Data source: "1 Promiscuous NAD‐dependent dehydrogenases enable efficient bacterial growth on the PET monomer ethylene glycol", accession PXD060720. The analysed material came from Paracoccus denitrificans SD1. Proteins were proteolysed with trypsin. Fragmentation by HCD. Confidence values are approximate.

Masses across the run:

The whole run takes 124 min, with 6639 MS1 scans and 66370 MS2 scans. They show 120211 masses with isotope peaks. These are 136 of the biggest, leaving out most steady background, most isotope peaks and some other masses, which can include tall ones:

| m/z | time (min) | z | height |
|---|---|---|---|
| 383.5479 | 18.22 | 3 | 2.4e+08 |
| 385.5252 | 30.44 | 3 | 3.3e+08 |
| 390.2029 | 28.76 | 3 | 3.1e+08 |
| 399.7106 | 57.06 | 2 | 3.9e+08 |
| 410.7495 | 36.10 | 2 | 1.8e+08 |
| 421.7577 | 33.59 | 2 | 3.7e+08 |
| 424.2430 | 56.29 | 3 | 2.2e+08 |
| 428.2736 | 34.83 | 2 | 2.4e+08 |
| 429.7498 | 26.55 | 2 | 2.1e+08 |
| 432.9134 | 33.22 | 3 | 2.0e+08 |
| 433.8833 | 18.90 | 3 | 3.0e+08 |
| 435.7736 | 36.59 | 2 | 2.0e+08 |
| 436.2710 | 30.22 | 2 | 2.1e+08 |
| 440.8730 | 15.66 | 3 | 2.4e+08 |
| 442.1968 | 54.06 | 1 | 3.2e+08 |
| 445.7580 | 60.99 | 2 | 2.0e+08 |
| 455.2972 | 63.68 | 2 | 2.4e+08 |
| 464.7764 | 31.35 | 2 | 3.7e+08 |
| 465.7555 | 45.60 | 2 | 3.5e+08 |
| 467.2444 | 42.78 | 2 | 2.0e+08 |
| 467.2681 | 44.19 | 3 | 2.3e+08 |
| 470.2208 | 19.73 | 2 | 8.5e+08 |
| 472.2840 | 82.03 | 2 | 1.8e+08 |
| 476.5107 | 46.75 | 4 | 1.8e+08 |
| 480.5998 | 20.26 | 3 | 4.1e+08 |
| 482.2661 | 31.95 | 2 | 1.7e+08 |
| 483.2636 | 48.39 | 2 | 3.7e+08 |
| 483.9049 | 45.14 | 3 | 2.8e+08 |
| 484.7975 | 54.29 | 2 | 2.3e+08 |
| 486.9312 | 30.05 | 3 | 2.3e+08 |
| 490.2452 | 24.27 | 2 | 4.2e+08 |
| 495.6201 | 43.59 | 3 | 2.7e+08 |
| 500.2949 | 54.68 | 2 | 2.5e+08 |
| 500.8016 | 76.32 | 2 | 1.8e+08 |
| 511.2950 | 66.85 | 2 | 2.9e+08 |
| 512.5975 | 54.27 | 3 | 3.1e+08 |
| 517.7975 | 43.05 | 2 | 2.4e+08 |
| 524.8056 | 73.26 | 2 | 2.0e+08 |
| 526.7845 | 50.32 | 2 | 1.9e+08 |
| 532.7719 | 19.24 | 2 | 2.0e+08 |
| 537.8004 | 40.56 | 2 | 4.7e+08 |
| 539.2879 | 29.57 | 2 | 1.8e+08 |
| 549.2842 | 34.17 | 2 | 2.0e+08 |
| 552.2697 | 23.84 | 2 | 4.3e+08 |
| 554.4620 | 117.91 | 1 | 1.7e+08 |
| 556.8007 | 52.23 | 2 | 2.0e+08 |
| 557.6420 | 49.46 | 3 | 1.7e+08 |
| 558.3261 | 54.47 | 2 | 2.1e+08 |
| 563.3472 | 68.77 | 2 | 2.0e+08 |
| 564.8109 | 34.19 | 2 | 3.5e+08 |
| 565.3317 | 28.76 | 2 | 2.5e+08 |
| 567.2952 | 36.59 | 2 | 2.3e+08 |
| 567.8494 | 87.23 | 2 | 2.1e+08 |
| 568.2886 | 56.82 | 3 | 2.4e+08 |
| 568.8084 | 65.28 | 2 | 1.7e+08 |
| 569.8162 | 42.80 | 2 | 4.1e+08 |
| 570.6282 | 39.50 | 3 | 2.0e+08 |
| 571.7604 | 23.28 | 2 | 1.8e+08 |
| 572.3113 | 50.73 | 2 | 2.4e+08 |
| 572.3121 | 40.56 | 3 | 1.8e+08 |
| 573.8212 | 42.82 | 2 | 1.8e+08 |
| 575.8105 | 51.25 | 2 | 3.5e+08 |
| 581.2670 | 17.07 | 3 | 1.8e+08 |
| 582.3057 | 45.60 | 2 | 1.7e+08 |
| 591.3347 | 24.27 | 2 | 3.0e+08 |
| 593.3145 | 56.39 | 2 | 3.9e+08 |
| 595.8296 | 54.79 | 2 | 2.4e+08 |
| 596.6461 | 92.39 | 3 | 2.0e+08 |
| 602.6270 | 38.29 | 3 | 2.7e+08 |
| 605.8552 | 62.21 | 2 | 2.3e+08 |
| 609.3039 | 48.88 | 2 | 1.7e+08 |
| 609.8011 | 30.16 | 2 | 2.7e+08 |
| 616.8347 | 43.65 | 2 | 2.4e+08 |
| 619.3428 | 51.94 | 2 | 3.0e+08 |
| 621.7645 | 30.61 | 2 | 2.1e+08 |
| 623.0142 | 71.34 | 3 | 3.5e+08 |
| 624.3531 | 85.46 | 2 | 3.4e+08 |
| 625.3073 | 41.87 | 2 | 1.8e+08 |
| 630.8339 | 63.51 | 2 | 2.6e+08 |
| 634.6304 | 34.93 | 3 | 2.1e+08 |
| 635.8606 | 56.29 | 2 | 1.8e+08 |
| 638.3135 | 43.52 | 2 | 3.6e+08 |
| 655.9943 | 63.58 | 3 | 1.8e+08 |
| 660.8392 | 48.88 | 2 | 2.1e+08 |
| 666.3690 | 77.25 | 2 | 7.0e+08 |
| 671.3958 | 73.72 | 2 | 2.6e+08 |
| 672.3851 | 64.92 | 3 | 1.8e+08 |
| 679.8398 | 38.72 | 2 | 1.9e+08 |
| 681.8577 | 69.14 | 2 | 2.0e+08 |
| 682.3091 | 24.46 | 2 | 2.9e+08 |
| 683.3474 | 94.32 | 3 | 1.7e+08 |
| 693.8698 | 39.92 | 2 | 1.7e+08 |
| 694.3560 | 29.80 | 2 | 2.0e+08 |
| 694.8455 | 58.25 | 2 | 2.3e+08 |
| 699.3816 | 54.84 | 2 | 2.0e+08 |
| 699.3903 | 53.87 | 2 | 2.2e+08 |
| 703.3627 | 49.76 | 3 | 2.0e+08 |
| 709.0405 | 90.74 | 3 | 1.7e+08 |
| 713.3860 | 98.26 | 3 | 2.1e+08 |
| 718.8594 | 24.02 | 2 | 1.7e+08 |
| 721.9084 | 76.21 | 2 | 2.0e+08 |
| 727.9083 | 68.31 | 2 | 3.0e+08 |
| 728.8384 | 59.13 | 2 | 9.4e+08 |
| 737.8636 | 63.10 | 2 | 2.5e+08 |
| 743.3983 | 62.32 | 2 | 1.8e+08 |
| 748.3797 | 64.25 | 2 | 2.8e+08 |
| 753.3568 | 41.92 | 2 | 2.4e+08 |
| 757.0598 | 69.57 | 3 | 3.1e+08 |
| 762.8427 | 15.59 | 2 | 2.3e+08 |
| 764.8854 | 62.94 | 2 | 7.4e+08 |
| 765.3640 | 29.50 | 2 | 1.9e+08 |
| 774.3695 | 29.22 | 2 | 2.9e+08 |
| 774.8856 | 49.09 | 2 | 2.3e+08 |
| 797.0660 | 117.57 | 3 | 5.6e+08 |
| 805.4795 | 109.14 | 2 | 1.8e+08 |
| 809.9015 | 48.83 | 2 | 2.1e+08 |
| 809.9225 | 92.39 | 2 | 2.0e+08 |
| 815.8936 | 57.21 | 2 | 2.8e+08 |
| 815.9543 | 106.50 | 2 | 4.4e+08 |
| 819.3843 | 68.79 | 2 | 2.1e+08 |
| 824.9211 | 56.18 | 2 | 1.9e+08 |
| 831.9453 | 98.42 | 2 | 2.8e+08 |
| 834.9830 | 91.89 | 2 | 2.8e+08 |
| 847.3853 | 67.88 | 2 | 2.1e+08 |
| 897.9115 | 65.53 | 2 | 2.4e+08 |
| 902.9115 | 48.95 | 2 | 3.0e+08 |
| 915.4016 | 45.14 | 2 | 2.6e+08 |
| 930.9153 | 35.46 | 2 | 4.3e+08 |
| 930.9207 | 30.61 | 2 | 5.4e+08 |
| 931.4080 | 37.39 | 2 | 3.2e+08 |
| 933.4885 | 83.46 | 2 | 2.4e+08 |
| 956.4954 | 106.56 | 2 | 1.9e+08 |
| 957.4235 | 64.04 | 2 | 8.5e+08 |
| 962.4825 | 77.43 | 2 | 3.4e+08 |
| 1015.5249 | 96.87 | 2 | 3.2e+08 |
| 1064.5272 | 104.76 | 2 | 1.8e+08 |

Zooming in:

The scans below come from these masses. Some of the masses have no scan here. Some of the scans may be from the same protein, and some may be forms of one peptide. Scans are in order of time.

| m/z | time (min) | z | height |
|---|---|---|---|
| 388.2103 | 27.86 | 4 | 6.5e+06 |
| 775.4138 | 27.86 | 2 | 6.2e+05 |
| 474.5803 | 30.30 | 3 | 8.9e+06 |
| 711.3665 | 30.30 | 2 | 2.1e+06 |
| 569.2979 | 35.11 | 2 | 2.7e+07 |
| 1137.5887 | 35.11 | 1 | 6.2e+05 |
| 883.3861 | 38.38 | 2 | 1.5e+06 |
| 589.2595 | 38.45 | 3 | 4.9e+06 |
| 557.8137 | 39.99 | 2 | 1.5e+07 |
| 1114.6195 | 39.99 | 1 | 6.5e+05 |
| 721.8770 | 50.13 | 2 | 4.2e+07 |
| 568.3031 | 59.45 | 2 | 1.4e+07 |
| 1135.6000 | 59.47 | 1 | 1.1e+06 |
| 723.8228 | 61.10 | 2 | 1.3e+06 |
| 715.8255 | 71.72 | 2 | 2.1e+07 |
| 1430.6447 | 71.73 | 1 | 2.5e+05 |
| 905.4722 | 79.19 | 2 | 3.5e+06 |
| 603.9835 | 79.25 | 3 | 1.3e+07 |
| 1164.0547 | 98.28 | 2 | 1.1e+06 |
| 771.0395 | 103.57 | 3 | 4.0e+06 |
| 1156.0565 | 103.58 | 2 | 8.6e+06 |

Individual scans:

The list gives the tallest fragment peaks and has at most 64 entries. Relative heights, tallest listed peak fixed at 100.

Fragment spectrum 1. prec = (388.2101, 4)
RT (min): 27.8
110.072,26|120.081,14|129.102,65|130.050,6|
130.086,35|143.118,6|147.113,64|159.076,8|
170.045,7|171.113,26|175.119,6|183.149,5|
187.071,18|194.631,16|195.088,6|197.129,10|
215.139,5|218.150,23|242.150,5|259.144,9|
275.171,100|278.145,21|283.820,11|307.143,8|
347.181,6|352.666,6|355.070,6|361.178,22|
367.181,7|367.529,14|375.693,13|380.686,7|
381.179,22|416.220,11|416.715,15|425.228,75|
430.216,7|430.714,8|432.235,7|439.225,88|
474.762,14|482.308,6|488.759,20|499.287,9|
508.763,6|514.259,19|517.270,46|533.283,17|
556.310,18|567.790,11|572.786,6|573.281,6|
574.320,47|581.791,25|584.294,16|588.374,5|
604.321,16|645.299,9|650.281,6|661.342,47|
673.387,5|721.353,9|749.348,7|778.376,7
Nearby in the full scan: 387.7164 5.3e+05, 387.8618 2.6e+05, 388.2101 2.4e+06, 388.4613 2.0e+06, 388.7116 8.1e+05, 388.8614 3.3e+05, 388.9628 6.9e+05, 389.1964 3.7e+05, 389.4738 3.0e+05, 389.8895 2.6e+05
Candidates:
1. KGFGGHHGVVGELGAK, 99%
Protein: MltA-interacting MipA family protein (Pden_1748, A1B2V1)
Peak annotations: 110.07: Imm-H; 120.08: Imm-F; 129.10: y1-H2O; 130.09: y1-NH3; 143.12: LG-CO internal; 147.11: y1; 159.08: GE-CO internal; 171.11: LG internal; 187.07: GE internal; 194.63: y4²⁺; 195.09: GH internal; 218.15: y2; 242.15: LGA internal; 275.17: y3; 352.67: b7-NH3²⁺; 361.18: b7²⁺; 380.69: b8-H2O²⁺; 381.18: b8-NH3²⁺; 430.71: b9-NH3²⁺; 439.23: b9²⁺; 474.76: y10-H2O²⁺; 488.76: b10²⁺; 499.29: y5-H2O; 517.27: b11²⁺; 556.31: y6-H2O; 572.79: b12-H2O²⁺; 573.28: b12-NH3²⁺; 574.32: y6; 581.79: b12²⁺; 584.29: b6; 673.39: y7; 721.35: b7; 778.38: b8

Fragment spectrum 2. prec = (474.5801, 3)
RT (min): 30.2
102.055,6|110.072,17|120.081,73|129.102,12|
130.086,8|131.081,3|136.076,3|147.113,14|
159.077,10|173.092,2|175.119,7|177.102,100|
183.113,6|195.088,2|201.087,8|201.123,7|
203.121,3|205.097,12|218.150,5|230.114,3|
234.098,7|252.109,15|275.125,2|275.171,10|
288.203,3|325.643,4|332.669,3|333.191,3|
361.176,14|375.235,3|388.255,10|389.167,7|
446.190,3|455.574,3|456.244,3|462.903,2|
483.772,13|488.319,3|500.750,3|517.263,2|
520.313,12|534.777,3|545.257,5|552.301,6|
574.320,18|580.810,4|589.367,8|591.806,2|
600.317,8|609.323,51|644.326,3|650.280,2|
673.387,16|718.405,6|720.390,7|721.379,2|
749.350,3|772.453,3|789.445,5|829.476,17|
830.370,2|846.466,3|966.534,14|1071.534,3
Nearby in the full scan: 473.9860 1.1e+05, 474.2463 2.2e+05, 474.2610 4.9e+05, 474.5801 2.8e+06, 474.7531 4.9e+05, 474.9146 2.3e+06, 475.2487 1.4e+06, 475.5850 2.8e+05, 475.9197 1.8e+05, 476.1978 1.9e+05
Relative to scan 1, the neutral mass is about 128.09 Da lighter. Recurring here: scan 1's y1, y2, y3, y6 and y7. Moved by the same mass: that scan's b8 to 650.28 (b7 here).
Candidates:
1. GFGGHHGVVGELGAK, 99%
Protein: MltA-interacting MipA family protein (Pden_1748, A1B2V1)
Peak annotations: 102.06: Imm-E; 110.07: Imm-H; 120.08: Imm-F; 129.10: y1-H2O; 130.09: y1-NH3; 147.11: y1; 177.10: a2; 195.09: GH internal; 201.12: y2-NH3; 205.10: b2; 218.15: y2; 252.11: GGH internal; 275.13: HH internal; 275.17: y3; 325.64: b7²⁺; 388.26: y4; 389.17: GGHH internal; 455.57: y14³⁺; 483.77: y10²⁺; 552.30: y11²⁺; 574.32: y6; 580.81: y12²⁺; 600.32: y13-H2O²⁺; 609.32: y13²⁺; 650.28: b7; 673.39: y7; 749.35: b8; 772.45: y8; 829.48: y9; 966.53: y10

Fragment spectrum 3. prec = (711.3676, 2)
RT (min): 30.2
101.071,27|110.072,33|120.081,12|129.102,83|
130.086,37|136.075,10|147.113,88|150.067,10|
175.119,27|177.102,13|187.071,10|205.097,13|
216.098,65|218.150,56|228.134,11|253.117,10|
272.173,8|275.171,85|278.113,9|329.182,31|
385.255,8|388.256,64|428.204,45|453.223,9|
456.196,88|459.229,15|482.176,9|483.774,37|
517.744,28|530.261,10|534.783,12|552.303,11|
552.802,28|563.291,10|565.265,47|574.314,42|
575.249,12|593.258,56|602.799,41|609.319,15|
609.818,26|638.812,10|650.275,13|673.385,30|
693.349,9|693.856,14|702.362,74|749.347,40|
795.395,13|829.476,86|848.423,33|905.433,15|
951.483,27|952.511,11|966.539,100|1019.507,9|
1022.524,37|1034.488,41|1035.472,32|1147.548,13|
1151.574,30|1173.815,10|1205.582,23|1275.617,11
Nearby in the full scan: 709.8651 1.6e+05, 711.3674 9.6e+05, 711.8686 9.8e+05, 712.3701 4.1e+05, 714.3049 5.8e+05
The same neutral mass as scan 2, in a different charge state and at about the same time. Recurring here: that scan's y4, y6, y7, y9, y10, y10²⁺, y11²⁺ and y13²⁺.
Candidates:
1. GFGGHHGVVGELGAK, 99%
Protein: MltA-interacting MipA family protein (Pden_1748, A1B2V1)
Peak annotations: 110.07: Imm-H; 120.08: Imm-F; 129.10: y1-H2O; 130.09: y1-NH3; 147.11: y1; 177.10: a2; 187.07: GE internal; 205.10: b2; 218.15: y2; 275.17: y3; 388.26: y4; 428.20: a5; 453.22: b10²⁺; 456.20: b5; 483.77: y10²⁺; 517.74: b11²⁺; 552.30: y11²⁺; 565.27: a6; 574.31: y6; 575.25: b6-H2O; 593.26: b6; 602.80: b13²⁺; 609.32: y13²⁺; 650.28: b7; 673.39: y7; 702.36: precursor-H2O²⁺; 749.35: b8; 829.48: y9; 848.42: b9; 905.43: b10; 966.54: y10; 1034.49: b11; 1147.55: b12; 1275.62: b14

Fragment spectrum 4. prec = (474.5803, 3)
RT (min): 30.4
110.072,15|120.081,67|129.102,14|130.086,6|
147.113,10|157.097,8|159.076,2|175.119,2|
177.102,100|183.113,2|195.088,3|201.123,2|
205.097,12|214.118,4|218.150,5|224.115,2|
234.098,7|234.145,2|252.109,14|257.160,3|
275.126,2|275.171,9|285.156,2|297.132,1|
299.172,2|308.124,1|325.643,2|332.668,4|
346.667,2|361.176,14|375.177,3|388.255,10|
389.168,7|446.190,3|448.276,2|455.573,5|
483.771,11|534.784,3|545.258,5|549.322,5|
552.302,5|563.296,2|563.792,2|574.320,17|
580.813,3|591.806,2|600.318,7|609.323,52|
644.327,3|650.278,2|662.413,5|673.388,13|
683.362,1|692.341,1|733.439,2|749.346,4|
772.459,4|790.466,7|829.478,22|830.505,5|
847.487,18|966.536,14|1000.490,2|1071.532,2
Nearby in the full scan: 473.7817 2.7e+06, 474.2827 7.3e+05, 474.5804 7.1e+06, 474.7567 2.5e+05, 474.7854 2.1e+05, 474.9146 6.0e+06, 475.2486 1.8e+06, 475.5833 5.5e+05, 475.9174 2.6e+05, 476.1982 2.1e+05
The same precursor as scan 2 and at about the same time. The peaks in common include that scan's y8, y9, y10, y10²⁺, y11²⁺, y12²⁺, y13²⁺ and y14³⁺.
Candidates:
1. GFGGHHGVVGELGAK, 99%
Protein: MltA-interacting MipA family protein (Pden_1748, A1B2V1)
Peak annotations: 110.07: Imm-H; 120.08: Imm-F; 129.10: y1-H2O; 130.09: y1-NH3; 147.11: y1; 157.10: GV internal; 177.10: a2; 195.09: GH internal; 201.12: y2-NH3; 205.10: b2; 218.15: y2; 252.11: GGH internal; 257.16: y3-H2O; 275.13: HH internal; 275.17: y3; 297.13: b6²⁺; 325.64: b7²⁺; 375.18: b8²⁺; 388.26: y4; 389.17: GGHH internal; 455.57: y14³⁺; 483.77: y10²⁺; 552.30: y11²⁺; 574.32: y6; 580.81: y12²⁺; 600.32: y13-H2O²⁺; 609.32: y13²⁺; 650.28: b7; 673.39: y7; 749.35: b8; 772.46: y8; 829.48: y9; 966.54: y10

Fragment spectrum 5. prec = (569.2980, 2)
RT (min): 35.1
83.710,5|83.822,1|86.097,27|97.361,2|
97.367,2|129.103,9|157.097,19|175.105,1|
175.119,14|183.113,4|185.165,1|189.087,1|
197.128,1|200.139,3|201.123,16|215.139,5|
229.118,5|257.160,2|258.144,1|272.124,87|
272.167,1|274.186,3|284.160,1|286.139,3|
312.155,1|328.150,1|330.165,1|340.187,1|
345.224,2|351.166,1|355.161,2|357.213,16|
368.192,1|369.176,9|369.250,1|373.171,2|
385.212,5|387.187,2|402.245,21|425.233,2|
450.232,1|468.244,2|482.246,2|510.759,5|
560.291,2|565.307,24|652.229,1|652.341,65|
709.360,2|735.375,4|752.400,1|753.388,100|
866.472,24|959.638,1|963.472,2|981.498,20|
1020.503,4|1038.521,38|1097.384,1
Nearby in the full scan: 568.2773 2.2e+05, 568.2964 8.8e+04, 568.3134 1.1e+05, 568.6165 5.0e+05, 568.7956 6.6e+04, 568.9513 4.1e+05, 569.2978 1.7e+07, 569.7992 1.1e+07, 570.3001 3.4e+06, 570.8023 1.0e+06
Candidates:
1. VGDLTSYGAVR, 99%
Protein: MltA-interacting MipA family protein (Pden_1748, A1B2V1)
Peak annotations: 86.10: Imm-L/I; 129.10: a2; 157.10: b2; 175.12: y1; 189.09: TS internal; 197.13: LT-H2O internal; 201.12: DL-CO internal; 215.14: LT internal; 229.12: DL internal; 257.16: y2-NH3; 272.12: b3; 274.19: y2; 286.14: GDL internal; 312.16: DLT-H2O internal; 330.17: DLT internal; 345.22: y3; 357.21: a4; 368.19: y7-H2O²⁺; 385.21: b4; 387.19: GDLT internal; 402.25: y4; 468.24: b5-H2O; 482.25: y9-H2O²⁺; 510.76: y10-H2O²⁺; 560.29: precursor-H2O²⁺; 565.31: y5; 652.34: y6; 735.38: y7-H2O; 753.39: y7; 866.47: y8; 963.47: b10; 981.50: y9; 1020.50: y10-H2O; 1038.52: y10

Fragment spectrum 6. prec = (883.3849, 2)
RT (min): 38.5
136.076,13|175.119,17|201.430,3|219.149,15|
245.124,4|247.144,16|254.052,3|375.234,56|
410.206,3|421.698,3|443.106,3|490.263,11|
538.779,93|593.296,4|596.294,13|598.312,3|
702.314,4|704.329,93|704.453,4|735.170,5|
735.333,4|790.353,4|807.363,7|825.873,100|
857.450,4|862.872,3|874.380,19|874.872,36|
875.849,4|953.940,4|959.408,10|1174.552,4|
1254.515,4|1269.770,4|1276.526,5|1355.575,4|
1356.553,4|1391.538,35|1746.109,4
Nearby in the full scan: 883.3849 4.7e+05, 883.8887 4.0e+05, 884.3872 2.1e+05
Candidates:
1. DAGDSEDLRGMEDISR, 99%
Protein: MltA-interacting MipA family protein (Pden_1748, A1B2V1)
Peak annotations: 175.12: y1; 245.12: y2-NH3; 375.23: y3; 490.26: y4; 538.78: y9²⁺; 596.29: y10²⁺; 704.33: y12²⁺; 790.35: y14²⁺; 807.36: y7; 825.87: y15²⁺; 874.38: precursor-H2O²⁺; 874.87: precursor-NH3²⁺; 959.41: b9; 1174.55: y10-NH3; 1391.54: b13

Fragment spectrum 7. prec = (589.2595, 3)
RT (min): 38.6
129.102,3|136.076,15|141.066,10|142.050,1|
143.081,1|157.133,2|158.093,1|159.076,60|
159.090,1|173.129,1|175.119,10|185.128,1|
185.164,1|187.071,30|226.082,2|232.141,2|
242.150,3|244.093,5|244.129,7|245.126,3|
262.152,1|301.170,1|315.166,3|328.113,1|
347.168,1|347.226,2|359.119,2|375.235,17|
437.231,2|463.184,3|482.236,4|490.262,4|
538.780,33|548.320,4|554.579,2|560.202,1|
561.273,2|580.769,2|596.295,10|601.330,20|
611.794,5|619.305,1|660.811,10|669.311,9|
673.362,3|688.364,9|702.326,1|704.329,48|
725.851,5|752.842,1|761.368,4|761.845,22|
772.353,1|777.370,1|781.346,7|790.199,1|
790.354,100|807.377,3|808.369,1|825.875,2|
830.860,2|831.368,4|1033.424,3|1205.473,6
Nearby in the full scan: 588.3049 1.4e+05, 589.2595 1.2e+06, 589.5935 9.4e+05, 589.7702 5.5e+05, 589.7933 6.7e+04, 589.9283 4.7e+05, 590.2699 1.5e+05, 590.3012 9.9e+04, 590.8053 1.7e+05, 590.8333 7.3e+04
The same neutral mass as scan 6, in a different charge state and at about the same time. Recurring here: that scan's y1, y3, y4, y9²⁺, y10²⁺, y12²⁺, y14²⁺ and y15²⁺.
Candidates:
1. DAGDSEDLRGMEDISR, 99%
Protein: MltA-interacting MipA family protein (Pden_1748, A1B2V1)
Peak annotations: 158.09: y1-NH3; 159.08: a2; 175.12: y1; 187.07: b2; 226.08: b3-H2O; 244.09: b3; 245.13: y2-NH3; 262.15: y2; 359.12: b4; 375.24: y3; 482.24: y8²⁺; 490.26: y4; 538.78: y9²⁺; 596.30: y10²⁺; 619.31: y5; 660.81: y11²⁺; 704.33: y12²⁺; 752.84: y13-H2O²⁺; 761.85: y13²⁺; 781.35: y14-H2O²⁺; 790.35: y14²⁺; 825.88: y15²⁺

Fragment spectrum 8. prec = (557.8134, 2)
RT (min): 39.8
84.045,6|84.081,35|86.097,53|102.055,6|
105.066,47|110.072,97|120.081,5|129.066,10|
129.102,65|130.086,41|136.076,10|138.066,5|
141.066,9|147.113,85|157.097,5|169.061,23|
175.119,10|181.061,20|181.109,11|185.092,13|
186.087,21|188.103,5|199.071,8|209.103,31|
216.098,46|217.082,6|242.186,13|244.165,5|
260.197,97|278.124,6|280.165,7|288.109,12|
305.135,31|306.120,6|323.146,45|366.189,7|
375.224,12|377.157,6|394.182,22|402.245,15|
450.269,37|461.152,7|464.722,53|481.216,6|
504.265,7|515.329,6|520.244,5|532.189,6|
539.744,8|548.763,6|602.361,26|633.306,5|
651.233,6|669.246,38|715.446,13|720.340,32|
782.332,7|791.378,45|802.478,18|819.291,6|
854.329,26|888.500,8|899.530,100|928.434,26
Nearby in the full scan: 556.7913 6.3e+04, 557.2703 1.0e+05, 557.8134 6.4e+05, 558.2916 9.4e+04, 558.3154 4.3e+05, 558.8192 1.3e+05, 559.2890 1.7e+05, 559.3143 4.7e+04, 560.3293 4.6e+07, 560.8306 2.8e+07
Candidates:
1. SQPSISIGVAR, 99%
Protein: MltA-interacting MipA family protein (Pden_1748, A1B2V1)
Peak annotations: 84.05: Imm-Q-NH3; 86.10: Imm-L/I; 175.12: y1; 188.10: a2; 199.07: b2-NH3; 216.10: b2; 402.25: y4; 450.27: y9²⁺; 515.33: y5; 602.36: y6; 715.45: y7; 802.48: y8; 899.53: y9

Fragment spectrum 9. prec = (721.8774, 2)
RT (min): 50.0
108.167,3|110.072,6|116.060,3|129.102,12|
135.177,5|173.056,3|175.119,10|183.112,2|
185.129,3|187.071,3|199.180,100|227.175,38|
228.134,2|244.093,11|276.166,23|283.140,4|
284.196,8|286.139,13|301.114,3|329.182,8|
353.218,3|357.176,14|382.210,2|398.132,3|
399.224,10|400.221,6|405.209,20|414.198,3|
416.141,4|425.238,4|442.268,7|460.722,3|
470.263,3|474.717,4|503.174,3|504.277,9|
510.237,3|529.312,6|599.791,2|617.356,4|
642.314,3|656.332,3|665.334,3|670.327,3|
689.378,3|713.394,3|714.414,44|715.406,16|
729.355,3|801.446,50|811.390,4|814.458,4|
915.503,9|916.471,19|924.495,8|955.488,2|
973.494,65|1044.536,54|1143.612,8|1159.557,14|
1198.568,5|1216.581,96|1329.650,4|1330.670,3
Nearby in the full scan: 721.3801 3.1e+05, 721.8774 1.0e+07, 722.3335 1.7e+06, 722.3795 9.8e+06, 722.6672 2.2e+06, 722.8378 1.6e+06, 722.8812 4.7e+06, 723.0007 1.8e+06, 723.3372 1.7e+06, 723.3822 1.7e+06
Candidates:
1. LLGDAGDSPLVETR, 99%
Protein: MltA-interacting MipA family protein (Pden_1748, A1B2V1)
Peak annotations: 173.06: GD internal; 175.12: y1; 187.07: DA internal; 199.18: a2; 227.18: b2; 244.09: GDA internal; 276.17: y2; 284.20: b3; 286.14: LGD internal; 301.11: GDAG internal; 357.18: LGDA internal; 399.22: b4; 405.21: y3; 442.27: a5; 470.26: b5; 504.28: y4; 599.79: y12-H2O²⁺; 617.36: y5; 642.31: b7; 656.33: y13-H2O²⁺; 665.33: y13²⁺; 714.41: y6; 801.45: y7; 916.47: y8; 955.49: y9-H2O; 973.49: y9; 1044.54: y10; 1159.56: y11; 1198.57: y12-H2O; 1216.58: y12

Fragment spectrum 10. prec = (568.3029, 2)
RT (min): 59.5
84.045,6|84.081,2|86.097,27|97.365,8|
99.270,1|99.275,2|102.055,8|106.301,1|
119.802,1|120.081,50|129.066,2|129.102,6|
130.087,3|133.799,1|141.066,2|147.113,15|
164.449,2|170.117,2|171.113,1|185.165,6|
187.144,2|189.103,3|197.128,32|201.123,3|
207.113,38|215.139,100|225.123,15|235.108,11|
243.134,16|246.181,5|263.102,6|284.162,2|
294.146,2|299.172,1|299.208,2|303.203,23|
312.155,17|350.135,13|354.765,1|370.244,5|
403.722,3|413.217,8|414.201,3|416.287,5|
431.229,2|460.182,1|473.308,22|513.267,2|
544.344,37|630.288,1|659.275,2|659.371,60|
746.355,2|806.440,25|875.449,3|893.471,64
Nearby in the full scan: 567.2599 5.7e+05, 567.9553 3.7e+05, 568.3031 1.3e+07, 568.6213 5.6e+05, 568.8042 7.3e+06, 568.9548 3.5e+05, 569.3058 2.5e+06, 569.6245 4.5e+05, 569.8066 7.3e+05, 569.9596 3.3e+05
Candidates:
1. ELSFDAGLGVK, 99%
Protein: MltA-interacting MipA family protein (Pden_1748, A1B2V1)
Peak annotations: 84.05: Imm-E-H2O; 84.08: Imm-K-NH3; 86.10: Imm-L/I; 102.06: a1; 120.08: Imm-F; 129.07: AG internal; 129.10: y1-H2O; 130.09: y1-NH3; 147.11: y1; 171.11: GL internal; 201.12: LS internal; 207.11: SF-CO internal; 215.14: a2; 225.12: b2-H2O; 235.11: SF internal; 243.13: b2; 246.18: y2; 263.10: FD internal; 299.17: AGLG internal; 303.20: y3; 312.16: b3-H2O; 350.14: SFD internal; 403.72: y8²⁺; 416.29: y4; 473.31: y5; 544.34: y6; 659.37: y7; 806.44: y8; 893.47: y9

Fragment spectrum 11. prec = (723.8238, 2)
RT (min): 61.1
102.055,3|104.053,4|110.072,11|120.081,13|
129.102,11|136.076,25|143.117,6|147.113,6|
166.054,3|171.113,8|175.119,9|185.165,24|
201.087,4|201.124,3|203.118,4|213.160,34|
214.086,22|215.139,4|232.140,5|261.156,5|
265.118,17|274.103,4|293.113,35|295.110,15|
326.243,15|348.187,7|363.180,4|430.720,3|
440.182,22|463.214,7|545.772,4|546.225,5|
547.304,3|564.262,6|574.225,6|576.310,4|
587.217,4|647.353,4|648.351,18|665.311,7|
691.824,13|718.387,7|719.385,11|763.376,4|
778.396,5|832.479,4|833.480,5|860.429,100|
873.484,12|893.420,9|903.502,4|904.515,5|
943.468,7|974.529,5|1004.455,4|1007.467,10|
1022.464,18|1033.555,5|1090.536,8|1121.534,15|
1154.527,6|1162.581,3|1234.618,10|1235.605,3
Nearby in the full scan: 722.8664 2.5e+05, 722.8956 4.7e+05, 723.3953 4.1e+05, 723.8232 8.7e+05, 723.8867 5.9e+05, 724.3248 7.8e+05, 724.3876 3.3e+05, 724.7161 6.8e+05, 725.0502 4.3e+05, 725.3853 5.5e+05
Candidates:
1. YEFM[Oxidation]PDTALMGR, 99%
Protein: MltA-interacting MipA family protein (Pden_1748, A1B2V1)
Peak annotations: 102.06: Imm-E; 104.05: Imm-M; 120.08: Imm-F; 136.08: Imm-Y; 175.12: y1; 232.14: y2; 265.12: a2; 293.11: b2; 295.11: FM[Oxidation] internal; 363.18: y3; 430.72: y8²⁺; 440.18: b3; 547.30: y5; 587.22: b4; 648.35: y6; 691.82: precursor-CH4SO²⁺; 763.38: y7; 860.43: y8; 943.47: y9-CH4SO; 1007.47: y9; 1090.54: y10-CH4SO; 1154.53: y10

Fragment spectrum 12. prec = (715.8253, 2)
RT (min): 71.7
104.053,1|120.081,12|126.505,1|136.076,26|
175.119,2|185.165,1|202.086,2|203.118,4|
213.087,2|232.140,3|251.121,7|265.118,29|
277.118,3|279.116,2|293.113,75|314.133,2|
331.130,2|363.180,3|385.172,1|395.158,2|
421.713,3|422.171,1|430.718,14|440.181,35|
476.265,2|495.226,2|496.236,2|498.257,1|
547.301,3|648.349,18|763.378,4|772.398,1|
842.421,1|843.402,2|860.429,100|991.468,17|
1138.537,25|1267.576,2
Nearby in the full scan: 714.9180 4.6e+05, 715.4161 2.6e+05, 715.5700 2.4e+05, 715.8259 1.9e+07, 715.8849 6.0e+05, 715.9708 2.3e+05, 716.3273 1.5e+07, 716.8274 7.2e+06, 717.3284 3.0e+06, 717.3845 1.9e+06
Compared with scan 11, this peptide measures about 16.00 Da lighter. Recurring here: that scan's y1, y2, y3, y5, y6, y7, y8 and y8²⁺. Moved by the same mass: that scan's y9 to 991.47, y10 to 1138.54.
Candidates:
1. YEFMPDTALMGR, 99%
Protein: MltA-interacting MipA family protein (Pden_1748, A1B2V1)
Peak annotations: 104.05: Imm-M; 120.08: Imm-F; 136.08: Imm-Y; 175.12: y1; 213.09: PD internal; 232.14: y2; 251.12: FM-CO internal; 265.12: a2; 277.12: EF internal; 279.12: FM internal; 293.11: b2; 314.13: PDT internal; 363.18: y3; 385.17: PDTA internal; 421.71: y8-H2O²⁺; 422.17: b3-H2O; 430.72: y8²⁺; 440.18: b3; 476.27: y4; 496.24: y9²⁺; 498.26: PDTAL internal; 547.30: y5; 648.35: y6; 763.38: y7; 842.42: y8-H2O; 843.40: y8-NH3; 860.43: y8; 991.47: y9; 1138.54: y10; 1267.58: y11

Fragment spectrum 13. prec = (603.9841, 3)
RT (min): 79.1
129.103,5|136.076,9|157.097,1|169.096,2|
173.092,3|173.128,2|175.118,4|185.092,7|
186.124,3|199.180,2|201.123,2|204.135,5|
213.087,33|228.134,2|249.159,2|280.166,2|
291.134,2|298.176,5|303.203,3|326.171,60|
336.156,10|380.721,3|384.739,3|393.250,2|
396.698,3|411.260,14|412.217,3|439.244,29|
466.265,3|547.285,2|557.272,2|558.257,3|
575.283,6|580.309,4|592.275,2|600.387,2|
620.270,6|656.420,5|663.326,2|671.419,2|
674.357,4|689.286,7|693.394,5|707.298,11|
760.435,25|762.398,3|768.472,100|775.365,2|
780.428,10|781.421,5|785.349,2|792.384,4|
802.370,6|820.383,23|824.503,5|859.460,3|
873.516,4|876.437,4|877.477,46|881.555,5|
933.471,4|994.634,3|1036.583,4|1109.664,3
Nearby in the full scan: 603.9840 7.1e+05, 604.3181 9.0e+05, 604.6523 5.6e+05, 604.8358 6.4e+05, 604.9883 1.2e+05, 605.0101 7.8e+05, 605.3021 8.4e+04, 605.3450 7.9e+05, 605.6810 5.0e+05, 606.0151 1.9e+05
Candidates:
1. GKDDGFSILPSLNYVGK, 99%
Protein: MltA-interacting MipA family protein (Pden_1748, A1B2V1)
Peak annotations: 129.10: y1-H2O; 136.08: Imm-Y; 169.10: b2-NH3; 186.12: b2; 204.14: y2; 280.17: LPS-H2O internal; 298.18: LPS internal; 303.20: y3; 411.26: SILP internal; 412.22: PSLN internal; 439.24: y8²⁺; 466.27: y4; 575.28: PSLNY internal; 580.31: y5; 592.28: a6; 620.27: b6; 689.29: b7-H2O; 693.39: y6; 707.30: b7; 780.43: y7; 792.38: a8; 802.37: b8-H2O; 820.38: b8; 859.46: y8-H2O; 877.48: y8; 933.47: b9
Another precursor seems to contribute: TAYIPEFVLR, charge 2, m/z 604.84; its peaks: 173.09: b2; 175.12: y1; 336.16: b3; 760.44: y6; 873.52: y7; 1036.58: y8

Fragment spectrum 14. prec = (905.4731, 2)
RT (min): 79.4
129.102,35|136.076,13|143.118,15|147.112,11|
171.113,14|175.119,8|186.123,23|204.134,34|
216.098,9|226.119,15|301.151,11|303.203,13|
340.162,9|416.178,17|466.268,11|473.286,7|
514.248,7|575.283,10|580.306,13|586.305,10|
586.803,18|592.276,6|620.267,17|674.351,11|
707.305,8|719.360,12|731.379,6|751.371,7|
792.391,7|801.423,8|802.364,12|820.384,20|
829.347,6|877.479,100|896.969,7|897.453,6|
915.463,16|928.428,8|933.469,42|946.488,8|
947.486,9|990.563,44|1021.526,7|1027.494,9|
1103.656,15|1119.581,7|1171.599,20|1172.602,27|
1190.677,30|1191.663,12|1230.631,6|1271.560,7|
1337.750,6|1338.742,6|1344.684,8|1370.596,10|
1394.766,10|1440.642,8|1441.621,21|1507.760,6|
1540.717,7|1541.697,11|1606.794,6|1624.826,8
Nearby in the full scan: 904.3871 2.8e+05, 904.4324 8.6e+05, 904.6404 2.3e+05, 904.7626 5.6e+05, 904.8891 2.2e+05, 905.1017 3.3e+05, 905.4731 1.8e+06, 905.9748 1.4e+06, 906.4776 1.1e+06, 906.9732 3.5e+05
The same neutral mass as scan 13, at another charge and at about the same time. Recurring here: scan 13's b7, b8, b9, y2, y3, y4, y5 and y8.
Candidates:
1. GKDDGFSILPSLNYVGK, 99%
Protein: MltA-interacting MipA family protein (Pden_1748, A1B2V1)
Peak annotations: 129.10: y1-H2O; 136.08: Imm-Y; 147.11: y1; 186.12: b2; 204.13: y2; 301.15: b3; 303.20: y3; 416.18: b4; 466.27: y4; 575.28: PSLNY internal; 580.31: y5; 592.28: a6; 620.27: b6; 674.35: PSLNYV internal; 707.31: b7; 792.39: a8; 802.36: b8-H2O; 820.38: b8; 877.48: y8; 896.97: precursor-NH3²⁺; 915.46: b9-H2O; 933.47: b9; 990.56: y9; 1103.66: y10; 1190.68: y11; 1230.63: b12; 1337.75: y12; 1344.68: b13; 1394.77: y13; 1507.76: b14; 1606.79: b15; 1624.83: y15

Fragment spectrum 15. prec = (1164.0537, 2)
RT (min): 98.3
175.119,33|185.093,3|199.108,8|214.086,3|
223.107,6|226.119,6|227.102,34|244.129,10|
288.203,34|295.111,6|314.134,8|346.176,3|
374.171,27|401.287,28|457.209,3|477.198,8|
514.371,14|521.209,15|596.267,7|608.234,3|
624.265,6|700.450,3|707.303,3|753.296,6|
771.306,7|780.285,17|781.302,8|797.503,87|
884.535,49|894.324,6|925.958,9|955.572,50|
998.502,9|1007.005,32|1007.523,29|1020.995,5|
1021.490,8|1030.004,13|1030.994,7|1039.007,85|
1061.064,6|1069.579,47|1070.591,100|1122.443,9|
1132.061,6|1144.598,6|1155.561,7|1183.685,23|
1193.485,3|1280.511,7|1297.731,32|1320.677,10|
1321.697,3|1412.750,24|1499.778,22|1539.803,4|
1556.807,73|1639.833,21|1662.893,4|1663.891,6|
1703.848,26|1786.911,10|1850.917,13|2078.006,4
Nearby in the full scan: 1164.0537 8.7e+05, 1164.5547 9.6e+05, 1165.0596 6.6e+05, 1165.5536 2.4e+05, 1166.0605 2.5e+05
Candidates:
1. YSPEFM[Oxidation]GSDNLDASPWLILR, 99%
Protein: MltA-interacting MipA family protein (Pden_1748, A1B2V1)
Peak annotations: 175.12: y1; 185.09: SP internal; 199.11: PE-CO internal; 223.11: a2; 227.10: PE internal; 288.20: y2; 295.11: FM[Oxidation] internal; 314.13: SPE internal; 374.17: PEF internal; 401.29: y3; 477.20: b4; 514.37: y4; 521.21: PEFM[Oxidation] internal; 596.27: a5; 624.27: b5; 700.45: y5; 707.30: b6-CH4SO; 753.30: b6-H2O; 771.31: b6; 797.50: y6; 884.54: y7; 925.96: y16²⁺; 955.57: y8; 1007.01: y18-CH4SO²⁺; 1030.00: y18-H2O²⁺; 1039.01: y18²⁺; 1070.59: y9; 1132.06: precursor-CH4SO²⁺; 1183.69: y10; 1297.73: y11; 1412.75: y12; 1499.78: y13; 1556.81: y14; 1639.83: y15-CH4SO; 1703.85: y15; 1786.91: y16-CH4SO; 1850.92: y16

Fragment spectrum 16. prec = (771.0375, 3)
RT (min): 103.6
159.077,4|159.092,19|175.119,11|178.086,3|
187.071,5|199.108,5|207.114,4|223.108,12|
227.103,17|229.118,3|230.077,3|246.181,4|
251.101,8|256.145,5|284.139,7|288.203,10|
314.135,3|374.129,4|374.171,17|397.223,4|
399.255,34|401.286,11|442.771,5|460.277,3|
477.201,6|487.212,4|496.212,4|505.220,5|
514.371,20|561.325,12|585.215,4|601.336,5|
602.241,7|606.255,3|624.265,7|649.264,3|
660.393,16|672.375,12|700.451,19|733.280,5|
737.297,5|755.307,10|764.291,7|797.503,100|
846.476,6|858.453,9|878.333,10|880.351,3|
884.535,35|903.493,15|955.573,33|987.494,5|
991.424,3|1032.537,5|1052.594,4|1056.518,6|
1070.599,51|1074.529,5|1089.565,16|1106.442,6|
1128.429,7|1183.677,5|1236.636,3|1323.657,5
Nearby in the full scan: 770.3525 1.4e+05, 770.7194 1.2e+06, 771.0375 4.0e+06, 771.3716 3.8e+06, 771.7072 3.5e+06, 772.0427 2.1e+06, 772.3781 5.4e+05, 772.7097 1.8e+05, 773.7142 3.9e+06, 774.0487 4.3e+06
Against scan 15, this peptide measures about 16.00 Da lighter. The peaks in common include that scan's y3, y4, y5, y6, y7, y8, y9 and y10. Moved by the same mass: that scan's b6 to 755.31.
Candidates:
1. YSPEFMGSDNLDASPWLILR, 99%
Protein: MltA-interacting MipA family protein (Pden_1748, A1B2V1)
Peak annotations: 159.08: AS internal; 159.09: Imm-W; 175.12: y1; 187.07: DA internal; 199.11: PE-CO internal; 223.11: a2; 227.10: PE internal; 229.12: LD internal; 230.08: DN internal; 251.10: b2; 256.15: PW-CO internal; 284.14: PW internal; 288.20: y2; 314.14: SPE internal; 374.13: GSDN internal; 374.17: PEF internal; 397.22: PWL internal; 399.26: y6²⁺; 401.29: y3; 442.77: y7²⁺; 477.20: b4; 514.37: y4; 606.26: b5-H2O; 624.27: b5; 649.26: PEFMGS internal; 700.45: y5; 737.30: b6-H2O; 755.31: b6; 797.50: y6; 884.54: y7; 955.57: y8; 1052.59: y9-H2O; 1070.60: y9; 1074.53: y19²⁺; 1128.43: b10; 1183.68: y10
Another precursor seems to contribute: KVEMLAWESFGEGWVTDVVK, charge 3, m/z 770.72; its peaks: 246.18: y2; 460.28: y4; 561.33: y5; 601.34: b5; 660.39: y6; 672.38: b6; 846.48: y7; 858.45: b7; 903.49: y8; 987.49: b8; 1032.54: y9; 1323.66: y12

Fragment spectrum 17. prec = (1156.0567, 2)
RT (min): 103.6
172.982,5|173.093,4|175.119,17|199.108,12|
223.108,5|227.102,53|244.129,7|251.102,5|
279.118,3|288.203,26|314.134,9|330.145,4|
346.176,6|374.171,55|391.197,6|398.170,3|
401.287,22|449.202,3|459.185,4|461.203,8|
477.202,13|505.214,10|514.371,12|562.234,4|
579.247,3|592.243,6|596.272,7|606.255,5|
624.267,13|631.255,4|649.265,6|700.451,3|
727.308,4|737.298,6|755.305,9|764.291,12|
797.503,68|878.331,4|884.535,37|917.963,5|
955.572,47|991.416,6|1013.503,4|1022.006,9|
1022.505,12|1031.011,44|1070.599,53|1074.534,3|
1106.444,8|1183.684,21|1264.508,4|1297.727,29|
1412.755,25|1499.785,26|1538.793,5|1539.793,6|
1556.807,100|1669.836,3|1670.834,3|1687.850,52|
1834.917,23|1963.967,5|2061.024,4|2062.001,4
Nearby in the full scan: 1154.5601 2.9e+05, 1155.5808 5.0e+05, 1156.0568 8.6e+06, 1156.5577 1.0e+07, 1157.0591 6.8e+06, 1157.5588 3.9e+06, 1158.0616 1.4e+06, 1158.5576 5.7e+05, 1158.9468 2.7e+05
The same neutral mass as scan 16, at another charge and at about the same time. The peaks in common include scan 16's y4, y5, y6, y7, y8, y9, y10 and y19²⁺.
Candidates:
1. YSPEFMGSDNLDASPWLILR, 99%
Protein: MltA-interacting MipA family protein (Pden_1748, A1B2V1)
Peak annotations: 175.12: y1; 199.11: PE-CO internal; 223.11: a2; 227.10: PE internal; 251.10: b2; 279.12: FM internal; 288.20: y2; 314.13: SPE internal; 330.15: b3-H2O; 374.17: PEF internal; 401.29: y3; 449.20: a4; 459.19: b4-H2O; 461.20: SPEF internal; 477.20: b4; 505.21: PEFM internal; 514.37: y4; 562.23: PEFMG internal; 596.27: a5; 606.26: b5-H2O; 624.27: b5; 649.27: PEFMGS internal; 700.45: y5; 727.31: a6; 737.30: b6-H2O; 755.31: b6; 797.50: y6; 884.54: y7; 917.96: y16²⁺; 955.57: y8; 1022.01: y18-H2O²⁺; 1022.51: y18-NH3²⁺; 1031.01: y18²⁺; 1070.60: y9; 1074.53: y19²⁺; 1183.68: y10; 1297.73: y11; 1412.76: y12; 1499.79: y13; 1538.79: y14-H2O; 1539.79: y14-NH3; 1556.81: y14; 1669.84: y15-H2O; 1670.83: y15-NH3; 1687.85: y15; 1834.92: y16; 1963.97: y17; 2061.02: y18

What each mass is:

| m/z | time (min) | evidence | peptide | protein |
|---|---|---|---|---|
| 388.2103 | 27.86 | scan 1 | KGFGGHHGVVGELGAK | MltA-interacting MipA family protein (A1B2V1) |
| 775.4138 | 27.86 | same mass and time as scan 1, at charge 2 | KGFGGHHGVVGELGAK | MltA-interacting MipA family protein (A1B2V1) |
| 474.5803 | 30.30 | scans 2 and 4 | GFGGHHGVVGELGAK | MltA-interacting MipA family protein (A1B2V1) |
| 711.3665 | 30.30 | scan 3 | GFGGHHGVVGELGAK | MltA-interacting MipA family protein (A1B2V1) |
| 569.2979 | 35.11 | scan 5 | VGDLTSYGAVR | MltA-interacting MipA family protein (A1B2V1) |
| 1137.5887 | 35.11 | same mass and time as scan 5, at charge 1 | VGDLTSYGAVR | MltA-interacting MipA family protein (A1B2V1) |
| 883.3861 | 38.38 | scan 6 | DAGDSEDLRGMEDISR | MltA-interacting MipA family protein (A1B2V1) |
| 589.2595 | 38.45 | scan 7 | DAGDSEDLRGMEDISR | MltA-interacting MipA family protein (A1B2V1) |
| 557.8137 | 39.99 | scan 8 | SQPSISIGVAR | MltA-interacting MipA family protein (A1B2V1) |
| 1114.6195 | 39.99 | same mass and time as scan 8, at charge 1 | SQPSISIGVAR | MltA-interacting MipA family protein (A1B2V1) |
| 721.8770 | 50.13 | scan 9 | LLGDAGDSPLVETR | MltA-interacting MipA family protein (A1B2V1) |
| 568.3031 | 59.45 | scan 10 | ELSFDAGLGVK | MltA-interacting MipA family protein (A1B2V1) |
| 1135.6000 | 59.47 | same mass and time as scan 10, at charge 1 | ELSFDAGLGVK | MltA-interacting MipA family protein (A1B2V1) |
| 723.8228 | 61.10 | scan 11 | YEFM[Oxidation]PDTALMGR | MltA-interacting MipA family protein (A1B2V1) |
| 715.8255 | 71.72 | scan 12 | YEFMPDTALMGR | MltA-interacting MipA family protein (A1B2V1) |
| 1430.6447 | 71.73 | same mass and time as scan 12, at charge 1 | YEFMPDTALMGR | MltA-interacting MipA family protein (A1B2V1) |
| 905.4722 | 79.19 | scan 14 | GKDDGFSILPSLNYVGK | MltA-interacting MipA family protein (A1B2V1) |
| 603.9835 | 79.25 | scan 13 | GKDDGFSILPSLNYVGK | MltA-interacting MipA family protein (A1B2V1) |
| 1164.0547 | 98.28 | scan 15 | YSPEFM[Oxidation]GSDNLDASPWLILR | MltA-interacting MipA family protein (A1B2V1) |
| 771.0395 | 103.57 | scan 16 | YSPEFMGSDNLDASPWLILR | MltA-interacting MipA family protein (A1B2V1) |
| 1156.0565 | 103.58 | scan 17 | YSPEFMGSDNLDASPWLILR | MltA-interacting MipA family protein (A1B2V1) |

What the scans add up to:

- Scans 1, 2, 3, 4, 5, 6, 7, 8, 9, 10, 11, 12, 13, 14, 15, 16 and 17: 10 peptides of MltA-interacting MipA family protein (Pden_1748, A1B2V1). These scans cover residues 27-57, 64-80, 82-97, 109-135, 195-206 and 212-236 of its 242 residues.